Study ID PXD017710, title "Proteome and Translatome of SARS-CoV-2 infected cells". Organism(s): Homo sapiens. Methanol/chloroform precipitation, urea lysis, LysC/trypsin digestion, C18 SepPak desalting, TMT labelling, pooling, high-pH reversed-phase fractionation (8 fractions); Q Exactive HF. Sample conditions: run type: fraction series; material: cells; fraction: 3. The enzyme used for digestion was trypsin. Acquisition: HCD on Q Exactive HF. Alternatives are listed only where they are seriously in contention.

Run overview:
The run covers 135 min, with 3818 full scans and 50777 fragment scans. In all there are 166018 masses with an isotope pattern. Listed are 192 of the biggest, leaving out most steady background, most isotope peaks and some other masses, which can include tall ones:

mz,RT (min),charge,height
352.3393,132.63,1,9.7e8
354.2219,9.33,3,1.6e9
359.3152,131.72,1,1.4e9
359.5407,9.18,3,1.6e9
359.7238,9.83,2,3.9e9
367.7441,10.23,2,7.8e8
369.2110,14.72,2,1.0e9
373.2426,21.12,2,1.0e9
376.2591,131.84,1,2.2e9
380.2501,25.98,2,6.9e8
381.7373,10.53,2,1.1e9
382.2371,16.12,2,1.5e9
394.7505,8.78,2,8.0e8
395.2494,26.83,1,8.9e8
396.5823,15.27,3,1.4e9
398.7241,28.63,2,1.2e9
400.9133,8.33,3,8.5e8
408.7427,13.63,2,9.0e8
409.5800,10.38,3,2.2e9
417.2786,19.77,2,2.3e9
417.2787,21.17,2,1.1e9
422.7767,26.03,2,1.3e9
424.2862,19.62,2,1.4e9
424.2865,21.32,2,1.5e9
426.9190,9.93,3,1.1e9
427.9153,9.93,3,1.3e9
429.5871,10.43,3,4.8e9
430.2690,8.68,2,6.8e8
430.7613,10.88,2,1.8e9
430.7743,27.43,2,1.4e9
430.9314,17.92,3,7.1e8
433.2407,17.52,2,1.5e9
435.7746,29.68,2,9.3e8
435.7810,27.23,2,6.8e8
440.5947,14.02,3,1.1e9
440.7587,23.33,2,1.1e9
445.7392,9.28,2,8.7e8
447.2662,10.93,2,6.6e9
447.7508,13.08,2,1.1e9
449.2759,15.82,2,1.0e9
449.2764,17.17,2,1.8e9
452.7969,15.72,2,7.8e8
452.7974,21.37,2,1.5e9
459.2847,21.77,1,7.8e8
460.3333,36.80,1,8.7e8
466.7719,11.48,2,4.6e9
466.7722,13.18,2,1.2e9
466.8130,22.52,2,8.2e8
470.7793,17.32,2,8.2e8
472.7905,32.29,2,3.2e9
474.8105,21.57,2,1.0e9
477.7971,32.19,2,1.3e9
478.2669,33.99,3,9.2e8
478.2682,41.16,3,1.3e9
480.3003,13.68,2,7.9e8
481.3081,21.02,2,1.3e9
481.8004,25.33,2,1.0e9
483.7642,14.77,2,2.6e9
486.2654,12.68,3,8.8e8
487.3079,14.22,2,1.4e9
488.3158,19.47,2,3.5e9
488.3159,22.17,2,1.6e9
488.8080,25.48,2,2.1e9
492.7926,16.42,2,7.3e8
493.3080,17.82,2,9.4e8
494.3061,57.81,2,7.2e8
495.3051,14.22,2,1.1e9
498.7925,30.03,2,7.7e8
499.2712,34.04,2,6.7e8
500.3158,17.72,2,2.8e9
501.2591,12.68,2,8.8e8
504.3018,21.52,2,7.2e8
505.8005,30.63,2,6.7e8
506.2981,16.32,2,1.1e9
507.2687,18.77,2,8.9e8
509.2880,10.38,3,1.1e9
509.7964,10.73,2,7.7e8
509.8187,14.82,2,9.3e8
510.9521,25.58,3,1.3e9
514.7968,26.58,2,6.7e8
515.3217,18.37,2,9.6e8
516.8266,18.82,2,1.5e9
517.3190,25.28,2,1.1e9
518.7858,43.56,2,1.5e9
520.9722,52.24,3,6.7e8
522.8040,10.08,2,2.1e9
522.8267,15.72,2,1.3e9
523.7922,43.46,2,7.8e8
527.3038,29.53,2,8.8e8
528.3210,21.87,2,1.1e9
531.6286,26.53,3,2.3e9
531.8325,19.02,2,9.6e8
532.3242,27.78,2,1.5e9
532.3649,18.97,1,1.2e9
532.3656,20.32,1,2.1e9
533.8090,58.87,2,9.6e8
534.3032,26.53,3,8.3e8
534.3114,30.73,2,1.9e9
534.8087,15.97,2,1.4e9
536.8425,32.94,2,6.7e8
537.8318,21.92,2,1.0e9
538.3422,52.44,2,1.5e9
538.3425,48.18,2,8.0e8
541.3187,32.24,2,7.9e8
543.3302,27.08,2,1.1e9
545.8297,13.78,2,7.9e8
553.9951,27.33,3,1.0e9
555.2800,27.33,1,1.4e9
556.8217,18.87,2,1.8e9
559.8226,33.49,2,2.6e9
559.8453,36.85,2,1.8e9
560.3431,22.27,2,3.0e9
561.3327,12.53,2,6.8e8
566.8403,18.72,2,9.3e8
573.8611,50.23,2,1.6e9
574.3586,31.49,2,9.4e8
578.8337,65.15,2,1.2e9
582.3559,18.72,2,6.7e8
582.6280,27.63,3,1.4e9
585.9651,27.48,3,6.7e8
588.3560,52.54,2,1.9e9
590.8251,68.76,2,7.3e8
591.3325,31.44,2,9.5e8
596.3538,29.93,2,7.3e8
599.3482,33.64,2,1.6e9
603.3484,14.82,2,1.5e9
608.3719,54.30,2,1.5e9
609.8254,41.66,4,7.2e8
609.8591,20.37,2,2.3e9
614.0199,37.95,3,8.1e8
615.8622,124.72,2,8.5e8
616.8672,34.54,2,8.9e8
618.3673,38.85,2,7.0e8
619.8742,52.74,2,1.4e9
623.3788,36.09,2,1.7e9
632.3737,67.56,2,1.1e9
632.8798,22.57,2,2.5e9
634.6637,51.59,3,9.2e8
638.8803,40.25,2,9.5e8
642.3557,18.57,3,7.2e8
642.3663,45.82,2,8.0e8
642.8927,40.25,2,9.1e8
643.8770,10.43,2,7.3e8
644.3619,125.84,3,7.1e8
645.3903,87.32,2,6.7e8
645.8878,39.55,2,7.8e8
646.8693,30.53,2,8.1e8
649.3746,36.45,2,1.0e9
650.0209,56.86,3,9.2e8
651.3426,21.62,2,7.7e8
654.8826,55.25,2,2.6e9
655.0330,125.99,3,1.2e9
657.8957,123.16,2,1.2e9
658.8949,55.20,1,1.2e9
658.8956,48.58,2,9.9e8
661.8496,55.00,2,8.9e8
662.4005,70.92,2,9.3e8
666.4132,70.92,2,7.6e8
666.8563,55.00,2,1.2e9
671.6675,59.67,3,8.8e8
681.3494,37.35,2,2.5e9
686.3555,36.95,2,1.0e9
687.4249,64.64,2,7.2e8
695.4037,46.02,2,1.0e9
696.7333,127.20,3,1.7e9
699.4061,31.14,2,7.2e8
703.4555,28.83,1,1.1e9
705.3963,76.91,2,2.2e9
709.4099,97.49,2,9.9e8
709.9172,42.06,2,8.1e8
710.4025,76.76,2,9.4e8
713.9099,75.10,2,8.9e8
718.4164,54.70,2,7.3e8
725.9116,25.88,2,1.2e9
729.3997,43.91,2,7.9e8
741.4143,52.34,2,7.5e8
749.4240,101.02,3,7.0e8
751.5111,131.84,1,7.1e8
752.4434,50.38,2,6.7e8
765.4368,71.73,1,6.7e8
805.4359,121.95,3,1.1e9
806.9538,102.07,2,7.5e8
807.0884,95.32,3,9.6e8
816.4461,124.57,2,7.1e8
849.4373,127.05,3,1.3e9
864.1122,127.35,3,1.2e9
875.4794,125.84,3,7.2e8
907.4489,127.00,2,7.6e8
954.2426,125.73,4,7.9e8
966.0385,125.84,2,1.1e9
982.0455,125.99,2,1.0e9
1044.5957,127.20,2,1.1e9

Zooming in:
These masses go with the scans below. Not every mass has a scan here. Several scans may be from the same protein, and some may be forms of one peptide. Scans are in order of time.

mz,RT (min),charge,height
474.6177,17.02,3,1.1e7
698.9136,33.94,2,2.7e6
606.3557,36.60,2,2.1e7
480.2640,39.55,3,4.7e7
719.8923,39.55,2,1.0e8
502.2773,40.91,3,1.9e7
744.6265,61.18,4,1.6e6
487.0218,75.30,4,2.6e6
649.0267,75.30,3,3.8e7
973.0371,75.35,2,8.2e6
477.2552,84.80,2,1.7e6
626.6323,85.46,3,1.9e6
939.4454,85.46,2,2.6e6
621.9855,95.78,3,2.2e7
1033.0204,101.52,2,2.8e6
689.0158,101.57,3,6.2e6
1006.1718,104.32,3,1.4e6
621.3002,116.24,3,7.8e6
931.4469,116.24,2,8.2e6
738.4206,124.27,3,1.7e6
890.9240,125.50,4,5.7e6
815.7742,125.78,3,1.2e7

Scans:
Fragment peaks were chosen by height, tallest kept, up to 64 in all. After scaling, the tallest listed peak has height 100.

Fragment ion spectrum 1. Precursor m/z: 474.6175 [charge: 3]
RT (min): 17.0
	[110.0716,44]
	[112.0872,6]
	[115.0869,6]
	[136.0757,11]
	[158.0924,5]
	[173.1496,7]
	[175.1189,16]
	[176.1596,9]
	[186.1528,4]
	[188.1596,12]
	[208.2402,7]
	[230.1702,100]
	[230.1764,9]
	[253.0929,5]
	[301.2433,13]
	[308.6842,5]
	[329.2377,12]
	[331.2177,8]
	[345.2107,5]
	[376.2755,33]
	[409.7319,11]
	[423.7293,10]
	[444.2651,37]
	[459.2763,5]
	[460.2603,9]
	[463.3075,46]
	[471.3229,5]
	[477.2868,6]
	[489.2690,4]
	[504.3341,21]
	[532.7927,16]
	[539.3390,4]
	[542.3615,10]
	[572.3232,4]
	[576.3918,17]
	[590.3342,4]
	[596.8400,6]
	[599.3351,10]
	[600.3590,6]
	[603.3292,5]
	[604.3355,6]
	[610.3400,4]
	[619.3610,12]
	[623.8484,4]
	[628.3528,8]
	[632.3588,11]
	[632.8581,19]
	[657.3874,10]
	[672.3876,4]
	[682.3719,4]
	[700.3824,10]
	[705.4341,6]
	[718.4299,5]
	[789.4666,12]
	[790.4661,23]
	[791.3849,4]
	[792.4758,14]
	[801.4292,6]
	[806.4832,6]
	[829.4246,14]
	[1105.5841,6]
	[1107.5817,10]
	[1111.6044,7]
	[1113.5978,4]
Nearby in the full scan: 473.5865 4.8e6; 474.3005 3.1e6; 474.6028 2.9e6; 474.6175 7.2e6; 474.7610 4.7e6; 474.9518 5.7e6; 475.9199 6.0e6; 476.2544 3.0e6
Fragment matches:
- 112.0872: imm R-NH3
- 230.1702: cleaved tag
- 308.6842: b3^2
- 331.2177: b1
- 376.2755: y1
- 423.7293: b5^2
- 460.2603: b2
- 463.3075: y2
- 576.3918: y3
- 599.3351: b3-NH3
- 700.3824: b4-NH3
- 705.4341: y4
- 806.4832: y5
- 829.4246: b5-NH3
Call: [+229.1629]-TERTEISK[+229.1629] - 0.99

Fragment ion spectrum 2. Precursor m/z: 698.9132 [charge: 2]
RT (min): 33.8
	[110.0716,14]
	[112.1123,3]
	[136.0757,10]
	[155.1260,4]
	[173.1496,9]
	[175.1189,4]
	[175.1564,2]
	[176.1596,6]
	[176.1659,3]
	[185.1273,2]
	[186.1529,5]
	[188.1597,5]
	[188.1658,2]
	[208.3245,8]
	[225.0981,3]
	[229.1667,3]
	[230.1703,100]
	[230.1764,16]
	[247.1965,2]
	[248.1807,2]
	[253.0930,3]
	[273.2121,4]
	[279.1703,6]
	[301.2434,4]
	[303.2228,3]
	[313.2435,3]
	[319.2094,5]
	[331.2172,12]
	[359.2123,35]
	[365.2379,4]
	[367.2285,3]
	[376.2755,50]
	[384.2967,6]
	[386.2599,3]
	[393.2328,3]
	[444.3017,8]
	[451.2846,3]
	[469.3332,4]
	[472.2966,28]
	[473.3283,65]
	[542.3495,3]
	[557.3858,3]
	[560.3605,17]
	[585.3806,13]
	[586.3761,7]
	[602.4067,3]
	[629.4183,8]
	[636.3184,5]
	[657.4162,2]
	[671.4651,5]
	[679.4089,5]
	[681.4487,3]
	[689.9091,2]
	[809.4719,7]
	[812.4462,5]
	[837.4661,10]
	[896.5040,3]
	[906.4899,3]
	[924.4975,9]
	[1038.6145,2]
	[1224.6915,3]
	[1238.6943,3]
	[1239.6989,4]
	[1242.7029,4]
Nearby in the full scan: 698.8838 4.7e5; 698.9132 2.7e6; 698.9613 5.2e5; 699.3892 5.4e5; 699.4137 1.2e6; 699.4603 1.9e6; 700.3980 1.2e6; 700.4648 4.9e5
Fragment matches:
- 110.0716: imm H
- 225.0981: internal-HS
- 230.1703: cleaved tag
- 253.0930: internal-DH
- 331.2172: a1
- 359.2123: b1
- 376.2755: y1
- 444.3017: a2
- 472.2966: b2
- 473.3283: y2
- 542.3495: y3-H2O
- 557.3858: a3
- 560.3605: y3
- 585.3806: b3
- 679.4089: y4-H2O
- 689.9091: precursor-H2O^2
- 809.4719: a5
- 812.4462: y5
- 837.4661: b5
- 896.5040: a6
- 906.4899: b6-H2O
- 924.4975: b6
- 1038.6145: y7
Call: [+229.1629]-ELIDHSPK[+229.1629] - 0.99

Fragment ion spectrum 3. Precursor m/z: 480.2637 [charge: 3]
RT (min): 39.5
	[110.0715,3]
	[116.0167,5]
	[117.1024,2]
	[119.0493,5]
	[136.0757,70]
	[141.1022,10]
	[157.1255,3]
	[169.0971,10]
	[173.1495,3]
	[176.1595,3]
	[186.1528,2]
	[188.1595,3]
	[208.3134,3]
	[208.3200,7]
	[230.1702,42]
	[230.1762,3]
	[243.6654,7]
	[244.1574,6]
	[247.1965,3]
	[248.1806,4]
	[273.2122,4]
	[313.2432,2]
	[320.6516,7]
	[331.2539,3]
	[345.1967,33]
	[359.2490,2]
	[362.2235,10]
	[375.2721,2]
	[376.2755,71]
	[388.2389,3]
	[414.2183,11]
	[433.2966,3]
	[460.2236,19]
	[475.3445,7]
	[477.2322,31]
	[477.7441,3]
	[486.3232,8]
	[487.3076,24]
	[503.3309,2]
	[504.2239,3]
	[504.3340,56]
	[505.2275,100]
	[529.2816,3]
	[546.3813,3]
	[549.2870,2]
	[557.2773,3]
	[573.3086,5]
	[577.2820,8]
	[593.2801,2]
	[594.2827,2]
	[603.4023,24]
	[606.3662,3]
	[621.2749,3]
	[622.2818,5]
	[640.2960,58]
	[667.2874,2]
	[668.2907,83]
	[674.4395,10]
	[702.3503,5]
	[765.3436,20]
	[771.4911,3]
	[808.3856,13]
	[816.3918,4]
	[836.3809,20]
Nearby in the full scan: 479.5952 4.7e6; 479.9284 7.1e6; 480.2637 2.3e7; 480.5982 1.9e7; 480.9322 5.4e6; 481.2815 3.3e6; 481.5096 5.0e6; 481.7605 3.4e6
Fragment matches:
- 136.0757: imm Y
- 141.1022: internal-PA-CO
- 169.0971: internal-PA
- 230.1702: cleaved tag
- 244.1574: y2-NH3^2
- 345.1967: b1
- 359.2490: y1-NH3
- 376.2755: y1
- 477.2322: a2
- 486.3232: y2-H2O
- 487.3076: y2-NH3
- 504.3340: y2
- 505.2275: b2
- 603.4023: y3
- 640.2960: a3
- 668.2907: b3
- 674.4395: y4
- 765.3436: b4
- 771.4911: y5
- 808.3856: a5
- 836.3809: b5
Call: [+229.1629]-DC[+57.0215]YPAVQK[+229.1629] - 0.99

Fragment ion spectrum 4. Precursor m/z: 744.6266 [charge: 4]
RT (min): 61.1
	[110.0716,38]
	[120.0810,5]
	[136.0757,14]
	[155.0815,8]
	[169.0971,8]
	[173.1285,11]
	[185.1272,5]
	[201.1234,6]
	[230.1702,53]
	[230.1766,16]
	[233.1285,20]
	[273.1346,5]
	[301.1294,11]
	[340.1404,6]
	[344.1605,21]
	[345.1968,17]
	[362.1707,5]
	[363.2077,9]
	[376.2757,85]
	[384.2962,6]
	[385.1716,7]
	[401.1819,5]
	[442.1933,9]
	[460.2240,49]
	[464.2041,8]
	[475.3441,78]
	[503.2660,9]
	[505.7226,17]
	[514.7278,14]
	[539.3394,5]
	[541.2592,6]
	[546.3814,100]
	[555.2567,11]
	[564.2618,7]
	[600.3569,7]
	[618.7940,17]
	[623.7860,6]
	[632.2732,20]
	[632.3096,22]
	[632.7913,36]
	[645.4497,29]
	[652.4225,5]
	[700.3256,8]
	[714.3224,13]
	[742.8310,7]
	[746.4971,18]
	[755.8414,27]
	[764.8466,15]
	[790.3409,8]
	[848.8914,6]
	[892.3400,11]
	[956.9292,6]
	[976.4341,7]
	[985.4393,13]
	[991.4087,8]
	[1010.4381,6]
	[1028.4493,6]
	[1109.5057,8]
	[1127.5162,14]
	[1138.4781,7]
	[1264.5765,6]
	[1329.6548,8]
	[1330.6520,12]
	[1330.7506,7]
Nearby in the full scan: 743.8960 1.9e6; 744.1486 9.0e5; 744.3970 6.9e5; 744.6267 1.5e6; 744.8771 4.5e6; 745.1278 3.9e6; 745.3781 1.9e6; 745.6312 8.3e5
Fragment matches:
- 110.0716: imm H
- 136.0757: imm Y
- 155.0815: internal-GP
- 169.0971: internal-PA
- 173.1285: internal-TV-CO
- 201.1234: internal-TV
- 230.1702: cleaved tag
- 273.1346: internal-HY-CO
- 301.1294: internal-HY
- 344.1605: internal-YTP-H2O
- 345.1968: b1
- 362.1707: internal-YTP
- 376.2757: y1
- 385.1716: internal-PATD
- 442.1933: internal-PATDG
- 460.2240: b2
- 464.2041: b7^2
- 475.3441: y2
- 505.7226: b8-H2O^2
- 514.7278: b8^2
- 546.3814: y3
- 555.2567: b9-H2O^2
- 564.2618: b9^2
- 623.7860: b10-H2O^2
- 632.2732: b4
- 632.7913: b10^2
- 645.4497: y4
- 714.3224: b11^2
- 746.4971: y5
- 755.8414: b12-H2O^2
- 764.8466: b12^2
- 790.3409: b6
- 848.8914: b14^2
- 956.9292: b16^2
- 976.4341: b17-H2O^2
- 985.4393: b17^2
- 1010.4381: b8-H2O
- 1028.4493: b8
- 1109.5057: b9-H2O
- 1127.5162: b9
- 1264.5765: b10
Call: [+229.1629]-DN[+0.9840]GDGTHTVHYTPATDGPYTVAVK[+229.1629] - 0.99

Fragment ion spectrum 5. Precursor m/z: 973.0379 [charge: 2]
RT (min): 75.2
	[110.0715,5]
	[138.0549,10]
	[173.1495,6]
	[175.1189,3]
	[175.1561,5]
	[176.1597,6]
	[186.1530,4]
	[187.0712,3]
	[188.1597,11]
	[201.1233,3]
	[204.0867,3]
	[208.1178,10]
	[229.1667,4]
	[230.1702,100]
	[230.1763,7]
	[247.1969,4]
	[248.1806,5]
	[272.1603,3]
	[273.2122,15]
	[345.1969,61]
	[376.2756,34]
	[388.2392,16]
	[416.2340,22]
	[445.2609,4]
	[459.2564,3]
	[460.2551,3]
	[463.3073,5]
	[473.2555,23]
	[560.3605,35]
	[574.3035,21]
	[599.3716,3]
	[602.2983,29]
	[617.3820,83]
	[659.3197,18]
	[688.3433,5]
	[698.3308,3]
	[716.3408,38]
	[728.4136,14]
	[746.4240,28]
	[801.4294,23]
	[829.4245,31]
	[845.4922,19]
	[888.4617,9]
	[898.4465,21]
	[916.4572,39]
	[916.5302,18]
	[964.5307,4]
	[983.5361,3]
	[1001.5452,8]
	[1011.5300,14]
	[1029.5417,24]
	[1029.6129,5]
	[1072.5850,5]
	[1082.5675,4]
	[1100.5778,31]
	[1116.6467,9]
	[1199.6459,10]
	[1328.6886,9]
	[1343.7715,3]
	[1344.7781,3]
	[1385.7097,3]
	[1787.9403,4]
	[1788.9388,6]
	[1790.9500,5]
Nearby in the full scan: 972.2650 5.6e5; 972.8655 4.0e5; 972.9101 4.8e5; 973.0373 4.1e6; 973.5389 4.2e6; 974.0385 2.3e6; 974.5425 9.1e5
Fragment matches:
- 187.0712: internal-GE
- 201.1233: internal-LS
- 230.1702: cleaved tag
- 272.1603: internal-SLA
- 345.1969: b1
- 376.2756: y1
- 388.2392: a2
- 416.2340: b2
- 445.2609: a3
- 463.3073: y2
- 473.2555: b3
- 560.3605: y3
- 574.3035: a4
- 599.3716: y4-H2O
- 602.2983: b4
- 617.3820: y4
- 659.3197: b5
- 688.3433: a6
- 698.3308: b6-H2O
- 716.3408: b6
- 728.4136: y5-H2O
- 746.4240: y5
- 801.4294: a7
- 829.4245: b7
- 845.4922: y6
- 888.4617: a8
- 898.4465: b8-H2O
- 916.4572: b8
- 916.5302: y7
- 964.5307: precursor-NH3^2
- 1001.5452: a9
- 1011.5300: b9-H2O
- 1029.5417: b9
- 1029.6129: y8
- 1072.5850: a10
- 1082.5675: b10-H2O
- 1100.5778: b10
- 1116.6467: y9
- 1199.6459: b11
- 1328.6886: b12
- 1343.7715: y12
- 1344.7781: y12 iso1
- 1385.7097: b13
Call: [+229.1629]-DAGEGGLSLAVEGPSK[+229.1629] - 0.99

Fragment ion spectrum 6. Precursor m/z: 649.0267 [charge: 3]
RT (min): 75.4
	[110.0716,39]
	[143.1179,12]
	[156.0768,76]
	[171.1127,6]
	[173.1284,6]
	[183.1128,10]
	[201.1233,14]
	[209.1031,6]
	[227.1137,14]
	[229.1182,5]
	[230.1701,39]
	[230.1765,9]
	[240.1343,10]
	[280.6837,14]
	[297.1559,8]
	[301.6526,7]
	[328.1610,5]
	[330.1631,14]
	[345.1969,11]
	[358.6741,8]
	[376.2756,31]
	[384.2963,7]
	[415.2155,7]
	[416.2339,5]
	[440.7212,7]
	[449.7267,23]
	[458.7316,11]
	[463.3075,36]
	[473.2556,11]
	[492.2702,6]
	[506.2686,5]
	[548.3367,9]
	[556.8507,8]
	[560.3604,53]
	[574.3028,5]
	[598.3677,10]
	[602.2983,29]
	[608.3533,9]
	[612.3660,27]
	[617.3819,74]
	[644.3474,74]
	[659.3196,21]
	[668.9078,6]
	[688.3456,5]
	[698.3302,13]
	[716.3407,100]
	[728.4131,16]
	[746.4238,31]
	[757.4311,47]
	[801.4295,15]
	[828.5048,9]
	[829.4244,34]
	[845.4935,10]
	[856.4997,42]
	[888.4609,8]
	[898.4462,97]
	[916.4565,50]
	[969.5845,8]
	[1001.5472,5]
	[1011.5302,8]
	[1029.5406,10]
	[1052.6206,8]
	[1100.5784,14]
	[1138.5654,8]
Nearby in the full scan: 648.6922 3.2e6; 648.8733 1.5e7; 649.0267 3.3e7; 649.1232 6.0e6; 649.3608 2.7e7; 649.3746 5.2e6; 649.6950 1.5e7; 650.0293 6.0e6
The same neutral mass as scan 5, at another charge and at about the same time. The peaks in common include that scan's b9, b10, y1, y2, y3, y4, y5 and y6.
Fragment matches:
- 143.1179: internal-GL-CO
- 171.1127: internal-GL
- 173.1284: internal-LS-CO
- 183.1128: internal-LS-H2O
- 201.1233: internal-LS
- 229.1182: internal-VE
- 230.1701: cleaved tag
- 280.6837: y3^2
- 345.1969: b1
- 376.2756: y1
- 416.2339: b2
- 463.3075: y2
- 473.2556: b3
- 560.3604: y3
- 574.3028: a4
- 602.2983: b4
- 617.3819: y4
- 659.3196: b5
- 688.3456: a6
- 698.3302: b6-H2O
- 716.3407: b6
- 728.4131: y5-H2O
- 746.4238: y5
- 801.4295: a7
- 829.4244: b7
- 845.4935: y6
- 888.4609: a8
- 898.4462: b8-H2O
- 916.4565: b8
- 1001.5472: a9
- 1011.5302: b9-H2O
- 1029.5406: b9
- 1100.5784: b10
Call: [+229.1629]-DAGEGGLSLAVEGPSK[+229.1629] - 0.99

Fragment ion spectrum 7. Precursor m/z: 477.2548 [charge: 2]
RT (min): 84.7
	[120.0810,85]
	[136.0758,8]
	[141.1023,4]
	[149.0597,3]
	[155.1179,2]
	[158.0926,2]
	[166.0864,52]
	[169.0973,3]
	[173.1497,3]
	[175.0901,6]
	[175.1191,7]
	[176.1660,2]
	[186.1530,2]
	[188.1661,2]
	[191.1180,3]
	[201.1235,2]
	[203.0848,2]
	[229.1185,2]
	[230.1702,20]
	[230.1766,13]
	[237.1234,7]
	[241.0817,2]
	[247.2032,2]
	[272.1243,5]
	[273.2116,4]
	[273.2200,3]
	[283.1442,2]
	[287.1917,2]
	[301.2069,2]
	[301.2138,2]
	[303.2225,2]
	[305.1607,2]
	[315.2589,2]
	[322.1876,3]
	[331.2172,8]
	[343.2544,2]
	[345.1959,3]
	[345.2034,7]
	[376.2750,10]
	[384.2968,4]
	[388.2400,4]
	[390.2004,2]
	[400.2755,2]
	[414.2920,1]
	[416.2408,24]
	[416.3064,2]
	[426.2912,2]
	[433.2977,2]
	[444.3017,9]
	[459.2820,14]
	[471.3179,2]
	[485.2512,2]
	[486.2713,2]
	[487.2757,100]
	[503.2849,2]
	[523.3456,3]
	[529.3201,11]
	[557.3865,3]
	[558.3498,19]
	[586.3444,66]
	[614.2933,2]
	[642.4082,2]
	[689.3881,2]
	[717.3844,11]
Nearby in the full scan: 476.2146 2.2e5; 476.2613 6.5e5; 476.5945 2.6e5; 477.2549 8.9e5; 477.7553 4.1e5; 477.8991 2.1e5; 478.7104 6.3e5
Fragment matches:
- 120.0810: imm F
- 166.0864: y1
- 175.0901: internal-MA-CO
- 203.0848: internal-MA
- 230.1702: cleaved tag
- 237.1234: y2
- 345.1959: b1
- 388.2400: a2
- 416.2408: b2
- 459.2820: a3
- 487.2757: b3
- 558.3498: a4
- 586.3444: b4
- 689.3881: a5
- 717.3844: b5
Call: [+229.1629]-DAAVMAF - 0.90

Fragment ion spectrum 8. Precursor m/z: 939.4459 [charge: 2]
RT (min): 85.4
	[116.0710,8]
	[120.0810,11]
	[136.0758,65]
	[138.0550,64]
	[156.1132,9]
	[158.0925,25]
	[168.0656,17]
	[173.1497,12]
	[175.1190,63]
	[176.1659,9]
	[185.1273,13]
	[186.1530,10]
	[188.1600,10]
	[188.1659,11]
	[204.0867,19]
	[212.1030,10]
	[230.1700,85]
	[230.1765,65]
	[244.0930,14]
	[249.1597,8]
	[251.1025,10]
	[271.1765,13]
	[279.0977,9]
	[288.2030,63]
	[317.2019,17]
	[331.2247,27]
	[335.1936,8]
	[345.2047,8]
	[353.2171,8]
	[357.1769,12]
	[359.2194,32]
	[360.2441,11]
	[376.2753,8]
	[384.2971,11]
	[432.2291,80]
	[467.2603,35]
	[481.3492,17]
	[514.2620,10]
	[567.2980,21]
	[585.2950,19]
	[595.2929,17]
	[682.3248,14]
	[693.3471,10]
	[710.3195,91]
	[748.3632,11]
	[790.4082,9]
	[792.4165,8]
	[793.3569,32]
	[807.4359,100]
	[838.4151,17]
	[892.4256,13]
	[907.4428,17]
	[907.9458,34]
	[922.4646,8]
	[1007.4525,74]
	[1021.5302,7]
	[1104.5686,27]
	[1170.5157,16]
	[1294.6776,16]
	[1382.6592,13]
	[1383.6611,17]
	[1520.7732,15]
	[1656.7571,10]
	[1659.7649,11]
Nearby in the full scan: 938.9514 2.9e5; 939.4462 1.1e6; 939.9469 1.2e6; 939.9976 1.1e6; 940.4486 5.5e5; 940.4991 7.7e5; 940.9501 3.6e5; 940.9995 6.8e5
Fragment matches:
- 136.0758: imm Y
- 158.0925: y1-NH3
- 175.1190: y1
- 230.1700: cleaved tag
- 271.1765: y2-NH3
- 288.2030: y2
- 317.2019: b1
- 357.1769: internal-LNE
- 432.2291: b2
- 514.2620: y4-NH3
- 567.2980: a3
- 595.2929: b3
- 682.3248: a4
- 710.3195: b4
- 790.4082: y6-NH3
- 793.3569: b5-CH4SO
- 807.4359: y6
- 892.4256: b6-CH4SO
- 907.4428: precursor-CH4SO^2
- 907.9458: precursor-CH4SO^2 iso1
- 922.4646: y7
- 1007.4525: b7-CH4SO
- 1021.5302: y8
- 1104.5686: y9-CH4SO
- 1170.5157: b8-CH4SO
- 1382.6592: y11-CH4SO
- 1383.6611: y11-CH4SO iso1
Call: [+229.1629]-SDYDM[+15.9949]VDYLNELR - 0.99

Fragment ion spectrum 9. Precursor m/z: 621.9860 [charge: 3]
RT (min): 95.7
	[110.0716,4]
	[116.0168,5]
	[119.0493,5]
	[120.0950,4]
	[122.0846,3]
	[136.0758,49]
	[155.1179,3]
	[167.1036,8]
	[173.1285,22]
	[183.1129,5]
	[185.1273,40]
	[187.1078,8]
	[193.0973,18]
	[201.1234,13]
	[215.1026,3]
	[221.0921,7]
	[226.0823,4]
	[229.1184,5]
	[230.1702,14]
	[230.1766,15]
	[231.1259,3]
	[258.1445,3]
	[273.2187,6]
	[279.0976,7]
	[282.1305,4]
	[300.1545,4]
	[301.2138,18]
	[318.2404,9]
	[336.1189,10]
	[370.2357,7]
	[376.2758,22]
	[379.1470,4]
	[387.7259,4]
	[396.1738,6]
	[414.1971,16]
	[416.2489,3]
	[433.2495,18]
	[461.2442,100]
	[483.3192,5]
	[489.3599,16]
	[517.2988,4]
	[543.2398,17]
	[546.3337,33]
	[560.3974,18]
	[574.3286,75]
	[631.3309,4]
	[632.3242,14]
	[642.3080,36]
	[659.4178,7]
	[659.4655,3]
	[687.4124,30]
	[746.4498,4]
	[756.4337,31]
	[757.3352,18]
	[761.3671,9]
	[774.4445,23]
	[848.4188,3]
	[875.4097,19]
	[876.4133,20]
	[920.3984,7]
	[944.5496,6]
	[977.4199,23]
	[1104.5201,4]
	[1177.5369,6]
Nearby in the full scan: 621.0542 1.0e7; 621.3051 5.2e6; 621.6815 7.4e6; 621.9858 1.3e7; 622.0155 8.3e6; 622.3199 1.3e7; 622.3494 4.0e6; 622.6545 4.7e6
Fragment matches: nothing assigned
Call: no reliable match

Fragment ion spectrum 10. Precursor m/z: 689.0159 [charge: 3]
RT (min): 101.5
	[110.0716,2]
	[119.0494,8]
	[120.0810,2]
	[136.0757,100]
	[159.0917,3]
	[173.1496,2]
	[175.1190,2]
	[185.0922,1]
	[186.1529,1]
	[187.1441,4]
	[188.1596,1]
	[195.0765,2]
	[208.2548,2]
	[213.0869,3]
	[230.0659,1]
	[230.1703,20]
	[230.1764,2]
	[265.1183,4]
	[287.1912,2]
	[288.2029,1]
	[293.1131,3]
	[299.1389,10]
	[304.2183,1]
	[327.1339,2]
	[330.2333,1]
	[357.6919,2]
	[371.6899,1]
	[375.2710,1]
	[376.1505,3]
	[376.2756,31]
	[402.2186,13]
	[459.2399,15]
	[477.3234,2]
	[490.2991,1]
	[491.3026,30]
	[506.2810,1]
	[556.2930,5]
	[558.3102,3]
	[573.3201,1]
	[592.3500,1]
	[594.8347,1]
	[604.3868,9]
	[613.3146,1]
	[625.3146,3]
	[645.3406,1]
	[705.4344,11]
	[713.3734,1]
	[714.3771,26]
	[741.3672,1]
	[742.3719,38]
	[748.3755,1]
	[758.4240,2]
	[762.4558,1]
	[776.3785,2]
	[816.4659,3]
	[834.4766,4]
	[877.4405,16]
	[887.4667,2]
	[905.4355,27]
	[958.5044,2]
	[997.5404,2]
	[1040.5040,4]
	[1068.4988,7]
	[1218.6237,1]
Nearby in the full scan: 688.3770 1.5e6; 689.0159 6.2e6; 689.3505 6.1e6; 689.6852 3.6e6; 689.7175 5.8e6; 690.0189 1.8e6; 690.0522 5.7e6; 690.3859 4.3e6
Fragment matches:
- 136.0757: imm Y
- 159.0917: imm W
- 230.1703: cleaved tag
- 265.1183: internal-YE-CO
- 287.1912: b1
- 293.1131: internal-YE
- 299.1389: internal-YY-CO
- 327.1339: internal-YY
- 376.2756: y1
- 402.2186: b2
- 459.2399: b3
- 491.3026: y2
- 556.2930: b4
- 604.3868: y3
- 705.4344: y4
- 714.3771: a5
- 742.3719: b5
- 816.4659: y5-H2O
- 834.4766: y5
- 877.4405: a6
- 905.4355: b6
- 997.5404: y6
- 1040.5040: a7
- 1068.4988: b7
Call: [+229.1629]-GDGPWYYYETIDK[+229.1629] - 0.99
Likely also present: [+229.1629]-EQTGLEAYALGLDTK[+229.1629] [z=3] - y2 477.3234, y3 592.3500, b4 645.3406, b5 758.4240, y5 762.4558, b6 887.4667, b7 958.5044

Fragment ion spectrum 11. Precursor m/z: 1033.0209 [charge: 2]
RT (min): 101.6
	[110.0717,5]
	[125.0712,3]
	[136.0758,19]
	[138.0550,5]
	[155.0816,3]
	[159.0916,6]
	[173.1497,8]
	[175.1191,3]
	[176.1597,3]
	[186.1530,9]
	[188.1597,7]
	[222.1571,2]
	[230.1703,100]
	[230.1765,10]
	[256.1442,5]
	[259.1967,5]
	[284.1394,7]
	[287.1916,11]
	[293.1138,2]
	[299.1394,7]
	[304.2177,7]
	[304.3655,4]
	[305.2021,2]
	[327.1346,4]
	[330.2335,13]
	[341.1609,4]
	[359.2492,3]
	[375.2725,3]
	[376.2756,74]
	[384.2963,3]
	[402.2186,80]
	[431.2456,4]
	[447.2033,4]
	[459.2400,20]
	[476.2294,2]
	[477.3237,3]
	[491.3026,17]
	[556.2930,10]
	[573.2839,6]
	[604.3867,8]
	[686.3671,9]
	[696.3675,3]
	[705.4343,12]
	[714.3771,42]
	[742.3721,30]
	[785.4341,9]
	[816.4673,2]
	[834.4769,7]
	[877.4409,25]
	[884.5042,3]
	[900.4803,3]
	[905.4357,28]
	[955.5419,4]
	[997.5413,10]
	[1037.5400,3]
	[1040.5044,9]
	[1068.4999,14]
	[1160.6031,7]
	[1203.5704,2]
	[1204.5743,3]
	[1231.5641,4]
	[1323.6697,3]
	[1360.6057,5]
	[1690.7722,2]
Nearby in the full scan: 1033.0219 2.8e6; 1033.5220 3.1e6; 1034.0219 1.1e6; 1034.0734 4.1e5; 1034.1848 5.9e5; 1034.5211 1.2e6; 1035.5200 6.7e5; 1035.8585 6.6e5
The same neutral mass as scan 10, in a different charge state and at about the same time. Recurring here: scan 10's b6, b7, y1, y2, y3, y4, y5 and y6.
Fragment matches:
- 136.0758: imm Y
- 155.0816: internal-GP
- 159.0916: imm W
- 230.1703: cleaved tag
- 256.1442: internal-PW-CO
- 259.1967: a1
- 284.1394: internal-PW
- 287.1916: b1
- 293.1138: internal-YE
- 299.1394: internal-YY-CO
- 327.1346: internal-YY
- 341.1609: internal-GPW
- 359.2492: y1-NH3
- 376.2756: y1
- 402.2186: b2
- 431.2456: a3
- 447.2033: internal-PWY
- 459.2400: b3
- 491.3026: y2
- 556.2930: b4
- 604.3867: y3
- 705.4343: y4
- 714.3771: a5
- 742.3721: b5
- 816.4673: y5-H2O
- 834.4769: y5
- 877.4409: a6
- 905.4357: b6
- 997.5413: y6
- 1040.5044: a7
- 1068.4999: b7
- 1160.6031: y7
- 1203.5704: a8
- 1204.5743: a8 iso1
- 1231.5641: b8
- 1323.6697: y8
- 1360.6057: b9
Call: [+229.1629]-GDGPWYYYETIDK[+229.1629] - 0.99

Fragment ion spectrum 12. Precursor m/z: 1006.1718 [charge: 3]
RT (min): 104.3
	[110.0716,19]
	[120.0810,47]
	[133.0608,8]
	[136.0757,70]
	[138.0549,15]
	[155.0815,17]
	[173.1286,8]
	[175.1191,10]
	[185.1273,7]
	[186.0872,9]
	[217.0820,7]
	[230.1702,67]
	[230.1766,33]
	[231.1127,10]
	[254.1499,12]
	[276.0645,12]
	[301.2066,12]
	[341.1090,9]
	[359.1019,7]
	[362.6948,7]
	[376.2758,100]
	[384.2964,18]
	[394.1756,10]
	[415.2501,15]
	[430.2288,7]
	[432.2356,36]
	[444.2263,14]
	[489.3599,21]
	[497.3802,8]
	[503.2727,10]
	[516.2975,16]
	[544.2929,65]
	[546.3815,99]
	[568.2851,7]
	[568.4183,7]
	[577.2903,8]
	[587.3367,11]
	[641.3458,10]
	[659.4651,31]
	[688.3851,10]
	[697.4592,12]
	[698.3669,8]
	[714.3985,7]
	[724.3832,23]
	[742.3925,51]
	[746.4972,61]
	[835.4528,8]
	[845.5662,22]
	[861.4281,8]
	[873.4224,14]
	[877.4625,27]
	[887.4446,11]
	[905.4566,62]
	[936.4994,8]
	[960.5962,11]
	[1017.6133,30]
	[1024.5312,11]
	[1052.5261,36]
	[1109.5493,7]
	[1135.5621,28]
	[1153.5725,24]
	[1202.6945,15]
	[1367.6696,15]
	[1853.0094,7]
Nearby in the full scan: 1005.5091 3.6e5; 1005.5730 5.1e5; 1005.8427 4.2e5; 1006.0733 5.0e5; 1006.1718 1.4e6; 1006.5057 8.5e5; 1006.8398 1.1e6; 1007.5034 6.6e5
Fragment matches:
- 120.0810: imm F
- 136.0757: imm Y
- 186.0872: internal-GQ
- 217.0820: internal-SE
- 230.1702: cleaved tag
- 276.0645: internal-DC[+57.0215]
- 301.2066: b1
- 376.2758: y1
- 415.2501: b2
- 489.3599: y2
- 516.2975: a3
- 544.2929: b3
- 546.3815: y3
- 641.3458: b4
- 659.4651: y4
- 714.3985: a5
- 724.3832: b5-H2O
- 742.3925: b5
- 746.4972: y5
- 845.5662: y6
- 877.4625: a6
- 887.4446: b6-H2O
- 905.4566: b6
- 960.5962: y7
- 1017.6133: y8
- 1024.5312: a7
- 1052.5261: b7
- 1135.5621: b8-H2O
- 1153.5725: b8
- 1202.6945: y10
- 1367.6696: b10
Call: [+229.1629]-ANEPTYFTVDC[+57.0215]SEAGQGDVSIGIK[+229.1629] - 0.99

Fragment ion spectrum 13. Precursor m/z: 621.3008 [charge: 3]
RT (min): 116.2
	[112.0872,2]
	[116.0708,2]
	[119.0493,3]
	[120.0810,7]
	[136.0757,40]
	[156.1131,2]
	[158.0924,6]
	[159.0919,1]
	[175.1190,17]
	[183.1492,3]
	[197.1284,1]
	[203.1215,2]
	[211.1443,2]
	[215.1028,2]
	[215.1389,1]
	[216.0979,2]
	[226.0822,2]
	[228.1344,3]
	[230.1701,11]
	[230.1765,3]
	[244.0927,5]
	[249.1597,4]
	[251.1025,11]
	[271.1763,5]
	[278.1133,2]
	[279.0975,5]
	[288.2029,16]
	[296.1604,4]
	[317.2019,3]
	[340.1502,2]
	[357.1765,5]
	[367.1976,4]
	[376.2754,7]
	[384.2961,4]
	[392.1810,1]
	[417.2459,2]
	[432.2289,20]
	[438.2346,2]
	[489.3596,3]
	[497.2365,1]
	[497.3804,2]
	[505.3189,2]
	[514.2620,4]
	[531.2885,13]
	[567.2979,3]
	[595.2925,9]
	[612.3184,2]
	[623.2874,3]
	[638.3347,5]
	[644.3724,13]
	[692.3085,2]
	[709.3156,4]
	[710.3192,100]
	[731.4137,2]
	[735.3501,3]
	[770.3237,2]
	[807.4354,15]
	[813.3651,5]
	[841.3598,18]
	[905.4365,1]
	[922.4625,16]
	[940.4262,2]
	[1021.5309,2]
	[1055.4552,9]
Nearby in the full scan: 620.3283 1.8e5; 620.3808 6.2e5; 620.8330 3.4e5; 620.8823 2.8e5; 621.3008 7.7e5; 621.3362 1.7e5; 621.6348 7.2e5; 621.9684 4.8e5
Relative to scan 8, the neutral mass is about 16.00 Da lighter. Shared peaks include that scan's b2, b3, b4, y1, y2, y6, y7 and y8.
Fragment matches:
- 112.0872: imm R-NH3
- 136.0757: imm Y
- 158.0924: y1-NH3
- 175.1190: y1
- 215.1028: internal-VD
- 216.0979: internal-NE-CO
- 226.0822: internal-NE-H2O
- 228.1344: internal-LN
- 230.1701: cleaved tag
- 244.0927: internal-NE
- 251.1025: internal-DY-CO
- 271.1763: y2-NH3
- 279.0975: internal-DY
- 288.2029: y2
- 317.2019: b1
- 357.1765: internal-LNE
- 392.1810: internal-DYL
- 417.2459: y3
- 432.2289: b2
- 514.2620: y4-NH3
- 531.2885: y4
- 567.2979: a3
- 595.2925: b3
- 644.3724: y5
- 692.3085: b4-H2O
- 710.3192: b4
- 807.4354: y6
- 813.3651: a5
- 841.3598: b5
- 905.4365: y7-NH3
- 922.4625: y7
- 940.4262: b6
- 1021.5309: y8
- 1055.4552: b7
Call: [+229.1629]-SDYDMVDYLNELR - 0.99

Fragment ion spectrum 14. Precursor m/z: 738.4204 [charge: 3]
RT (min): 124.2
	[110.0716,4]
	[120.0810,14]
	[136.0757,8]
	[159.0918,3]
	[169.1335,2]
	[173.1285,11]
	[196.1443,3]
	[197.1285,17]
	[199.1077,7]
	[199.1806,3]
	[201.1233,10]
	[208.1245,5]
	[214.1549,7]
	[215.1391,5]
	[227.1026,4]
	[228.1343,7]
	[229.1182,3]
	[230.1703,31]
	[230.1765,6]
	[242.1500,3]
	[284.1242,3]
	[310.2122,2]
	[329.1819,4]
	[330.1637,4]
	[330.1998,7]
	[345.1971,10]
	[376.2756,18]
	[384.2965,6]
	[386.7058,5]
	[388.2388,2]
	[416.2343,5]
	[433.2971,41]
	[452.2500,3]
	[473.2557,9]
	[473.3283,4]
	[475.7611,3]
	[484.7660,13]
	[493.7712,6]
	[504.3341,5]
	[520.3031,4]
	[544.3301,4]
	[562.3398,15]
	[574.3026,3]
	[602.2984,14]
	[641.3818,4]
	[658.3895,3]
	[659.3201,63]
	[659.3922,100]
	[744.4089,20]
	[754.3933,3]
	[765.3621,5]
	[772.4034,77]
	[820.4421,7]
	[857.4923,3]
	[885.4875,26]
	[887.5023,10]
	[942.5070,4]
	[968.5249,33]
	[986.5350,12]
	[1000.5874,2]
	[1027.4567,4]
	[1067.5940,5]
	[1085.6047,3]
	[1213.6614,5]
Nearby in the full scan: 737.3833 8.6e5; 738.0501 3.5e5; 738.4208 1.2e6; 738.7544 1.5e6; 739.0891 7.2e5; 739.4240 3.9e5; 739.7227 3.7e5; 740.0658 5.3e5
Fragment matches:
- 173.1285: internal-TV-CO
- 197.1285: internal-LT-H2O
- 199.1077: internal-PE-CO
- 201.1233: internal-TV
- 214.1549: internal-QI-CO
- 215.1391: internal-LT
- 227.1026: internal-PE
- 228.1343: internal-VQ
- 229.1182: internal-LD
- 230.1703: cleaved tag
- 242.1500: internal-QI
- 284.1242: internal-PEG
- 329.1819: internal-TVQ
- 330.1998: y4^2
- 345.1971: b1
- 376.2756: y1
- 388.2388: a2
- 416.2343: b2
- 433.2971: y2
- 473.2557: b3
- 544.3301: y3-H2O
- 562.3398: y3
- 574.3026: a4
- 602.2984: b4
- 641.3818: y4-H2O
- 659.3201: b5
- 659.3922: y4
- 744.4089: a6
- 754.3933: b6-H2O
- 772.4034: b6
- 857.4923: a7
- 885.4875: b7
- 887.5023: y6
- 968.5249: b8-H2O
- 986.5350: b8
- 1000.5874: y7
- 1067.5940: b9-H2O
- 1085.6047: b9
- 1213.6614: b10
Call: [+229.1629]-DAGEGLLTVQILDPEGK[+229.1629] - 0.99

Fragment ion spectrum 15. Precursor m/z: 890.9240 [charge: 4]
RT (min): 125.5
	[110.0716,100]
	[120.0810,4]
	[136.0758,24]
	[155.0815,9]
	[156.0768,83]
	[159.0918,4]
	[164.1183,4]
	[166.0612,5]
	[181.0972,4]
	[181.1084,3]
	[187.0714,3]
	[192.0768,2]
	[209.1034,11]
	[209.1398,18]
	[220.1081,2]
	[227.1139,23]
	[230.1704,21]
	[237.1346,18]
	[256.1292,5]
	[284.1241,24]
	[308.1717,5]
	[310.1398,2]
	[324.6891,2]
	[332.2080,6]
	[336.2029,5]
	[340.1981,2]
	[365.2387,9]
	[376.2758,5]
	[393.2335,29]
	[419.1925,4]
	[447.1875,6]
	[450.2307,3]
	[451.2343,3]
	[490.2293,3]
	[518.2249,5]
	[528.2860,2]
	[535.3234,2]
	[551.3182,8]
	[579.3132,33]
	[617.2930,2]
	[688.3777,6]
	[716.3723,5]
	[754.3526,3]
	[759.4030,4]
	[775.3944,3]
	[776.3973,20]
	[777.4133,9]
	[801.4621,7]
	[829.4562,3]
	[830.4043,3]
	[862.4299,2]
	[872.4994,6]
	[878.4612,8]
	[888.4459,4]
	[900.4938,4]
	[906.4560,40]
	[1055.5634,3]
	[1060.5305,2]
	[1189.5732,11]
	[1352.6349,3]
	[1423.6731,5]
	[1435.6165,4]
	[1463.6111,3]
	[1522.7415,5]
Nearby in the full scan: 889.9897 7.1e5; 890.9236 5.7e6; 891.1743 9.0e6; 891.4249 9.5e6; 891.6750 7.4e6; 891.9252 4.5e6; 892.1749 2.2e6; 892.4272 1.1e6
Fragment matches:
- 110.0716: imm H
- 120.0810: imm F
- 136.0758: imm Y
- 155.0815: internal-PG
- 156.0768: y1
- 159.0918: imm W
- 187.0714: internal-GE
- 209.1034: y2-H2O
- 209.1398: internal-VH-CO
- 227.1139: y2
- 230.1704: cleaved tag
- 237.1346: internal-VH
- 284.1241: internal-EPG
- 308.1717: internal-AVH
- 336.2029: internal-VHV
- 340.1981: y3
- 365.2387: a1
- 393.2335: b1
- 447.1875: internal-PGEY
- 518.2249: internal-PGEYA
- 528.2860: y9^2
- 551.3182: a2
- 579.3132: b2
- 617.2930: internal-PGEYAV
- 759.4030: b4-H2O
- 777.4133: b4
- 830.4043: b12^2
- 878.4612: a5
- 888.4459: b5-H2O
- 906.4560: b5
- 1055.5634: y9
- 1060.5305: b7
- 1189.5732: b8
- 1352.6349: b9
- 1423.6731: b10
- 1522.7415: b11
Call: [+229.1629]-YWPTEPGEYAVHVIC[+57.0215]DDEDIRDSPFIAH - 0.99

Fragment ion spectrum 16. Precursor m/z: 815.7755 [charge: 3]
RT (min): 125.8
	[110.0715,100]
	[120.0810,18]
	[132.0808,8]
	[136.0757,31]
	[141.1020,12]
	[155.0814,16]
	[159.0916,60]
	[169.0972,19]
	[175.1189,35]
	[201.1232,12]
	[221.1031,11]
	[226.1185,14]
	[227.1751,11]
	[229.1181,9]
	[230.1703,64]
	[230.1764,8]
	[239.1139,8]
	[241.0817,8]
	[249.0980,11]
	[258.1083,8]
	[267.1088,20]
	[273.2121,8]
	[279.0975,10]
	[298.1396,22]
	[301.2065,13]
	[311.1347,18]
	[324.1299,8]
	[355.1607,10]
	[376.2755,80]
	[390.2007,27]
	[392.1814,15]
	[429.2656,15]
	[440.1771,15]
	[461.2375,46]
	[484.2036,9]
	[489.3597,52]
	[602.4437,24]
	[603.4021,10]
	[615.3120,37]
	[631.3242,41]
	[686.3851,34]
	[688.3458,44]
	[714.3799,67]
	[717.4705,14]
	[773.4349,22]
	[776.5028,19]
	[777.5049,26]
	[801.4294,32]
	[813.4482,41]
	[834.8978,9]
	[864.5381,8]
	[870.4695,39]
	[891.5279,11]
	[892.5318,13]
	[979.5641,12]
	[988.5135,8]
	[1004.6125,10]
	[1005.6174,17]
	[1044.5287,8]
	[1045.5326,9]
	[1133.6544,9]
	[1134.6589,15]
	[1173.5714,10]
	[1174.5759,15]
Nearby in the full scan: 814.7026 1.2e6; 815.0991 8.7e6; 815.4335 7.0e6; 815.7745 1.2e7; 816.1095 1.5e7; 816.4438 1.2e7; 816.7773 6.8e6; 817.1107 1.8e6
Fragment matches:
- 120.0810: imm F
- 226.1185: internal-APG
- 230.1703: cleaved tag
- 298.1396: internal-PAE
- 355.1607: internal-GPAE
- 376.2755: y1
- 390.2007: b1
- 461.2375: b2
- 484.2036: internal-PAEAD
- 489.3597: y2
- 602.4437: y3
- 615.3120: b4
- 686.3851: a5
- 714.3799: b5
- 717.4705: y4
- 813.4482: b6
- 864.5381: y5
- 870.4695: b7
- 979.5641: y6
Call: [+229.1629]-C[+57.0215]APGVVGPAEADIDFDIIK[+229.1629] - 0.99

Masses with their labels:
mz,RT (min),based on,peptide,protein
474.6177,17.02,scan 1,[+229.1629]-TERTEISK[+229.1629],FLNC
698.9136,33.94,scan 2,[+229.1629]-ELIDHSPK[+229.1629],NDUFB5
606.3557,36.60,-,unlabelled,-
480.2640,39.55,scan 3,[+229.1629]-DC[+57.0215]YPAVQK[+229.1629],KPNB1
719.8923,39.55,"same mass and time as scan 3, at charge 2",[+229.1629]-DC[+57.0215]YPAVQK[+229.1629],KPNB1
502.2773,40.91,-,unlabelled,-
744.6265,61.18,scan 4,[+229.1629]-DN[+0.9840]GDGTHTVHYTPATDGPYTVAVK[+229.1629],FLNC
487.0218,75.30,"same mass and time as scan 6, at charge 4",[+229.1629]-DAGEGGLSLAVEGPSK[+229.1629],FLNC
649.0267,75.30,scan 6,[+229.1629]-DAGEGGLSLAVEGPSK[+229.1629],FLNC
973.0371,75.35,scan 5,[+229.1629]-DAGEGGLSLAVEGPSK[+229.1629],FLNC
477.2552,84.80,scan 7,[+229.1629]-DAAVMAF,KPNB1
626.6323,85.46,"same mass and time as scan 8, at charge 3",[+229.1629]-SDYDM[+15.9949]VDYLNELR,KPNB1
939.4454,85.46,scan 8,[+229.1629]-SDYDM[+15.9949]VDYLNELR,KPNB1
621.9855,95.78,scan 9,unlabelled,-
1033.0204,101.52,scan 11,[+229.1629]-GDGPWYYYETIDK[+229.1629],NDUFB5
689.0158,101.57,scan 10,[+229.1629]-GDGPWYYYETIDK[+229.1629],NDUFB5
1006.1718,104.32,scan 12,[+229.1629]-ANEPTYFTVDC[+57.0215]SEAGQGDVSIGIK[+229.1629],FLNC
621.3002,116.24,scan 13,[+229.1629]-SDYDMVDYLNELR,KPNB1
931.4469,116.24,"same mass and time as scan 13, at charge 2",[+229.1629]-SDYDMVDYLNELR,KPNB1
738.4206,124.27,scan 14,[+229.1629]-DAGEGLLTVQILDPEGK[+229.1629],FLNC
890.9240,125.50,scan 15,[+229.1629]-YWPTEPGEYAVHVIC[+57.0215]DDEDIRDSPFIAH,FLNC
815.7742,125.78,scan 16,[+229.1629]-C[+57.0215]APGVVGPAEADIDFDIIK[+229.1629],FLNC

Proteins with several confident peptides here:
- Scans 1, 4, 5, 6, 12, 14, 15 and 16: 7 peptides of Filamin-C (FLNC, Q14315). These scans cover residues 630-657, 781-823, 1495-1518, 1568-1584, 1886-1901 and 2188-2195 of its 2725 residues.
- Scans 2, 10 and 11: 2 peptides of NADH dehydrogenase [ubiquinone] 1 beta subcomplex subunit 5, mitochondrial (NDUFB5, O43674). These scans cover residues 164-184 of its 189 residues.
- Scans 3, 7, 8 and 13: 3 peptides of Importin subunit beta-1 (KPNB1, Q14974). These scans cover residues 384-390, 542-549 and 750-762 of its 876 residues.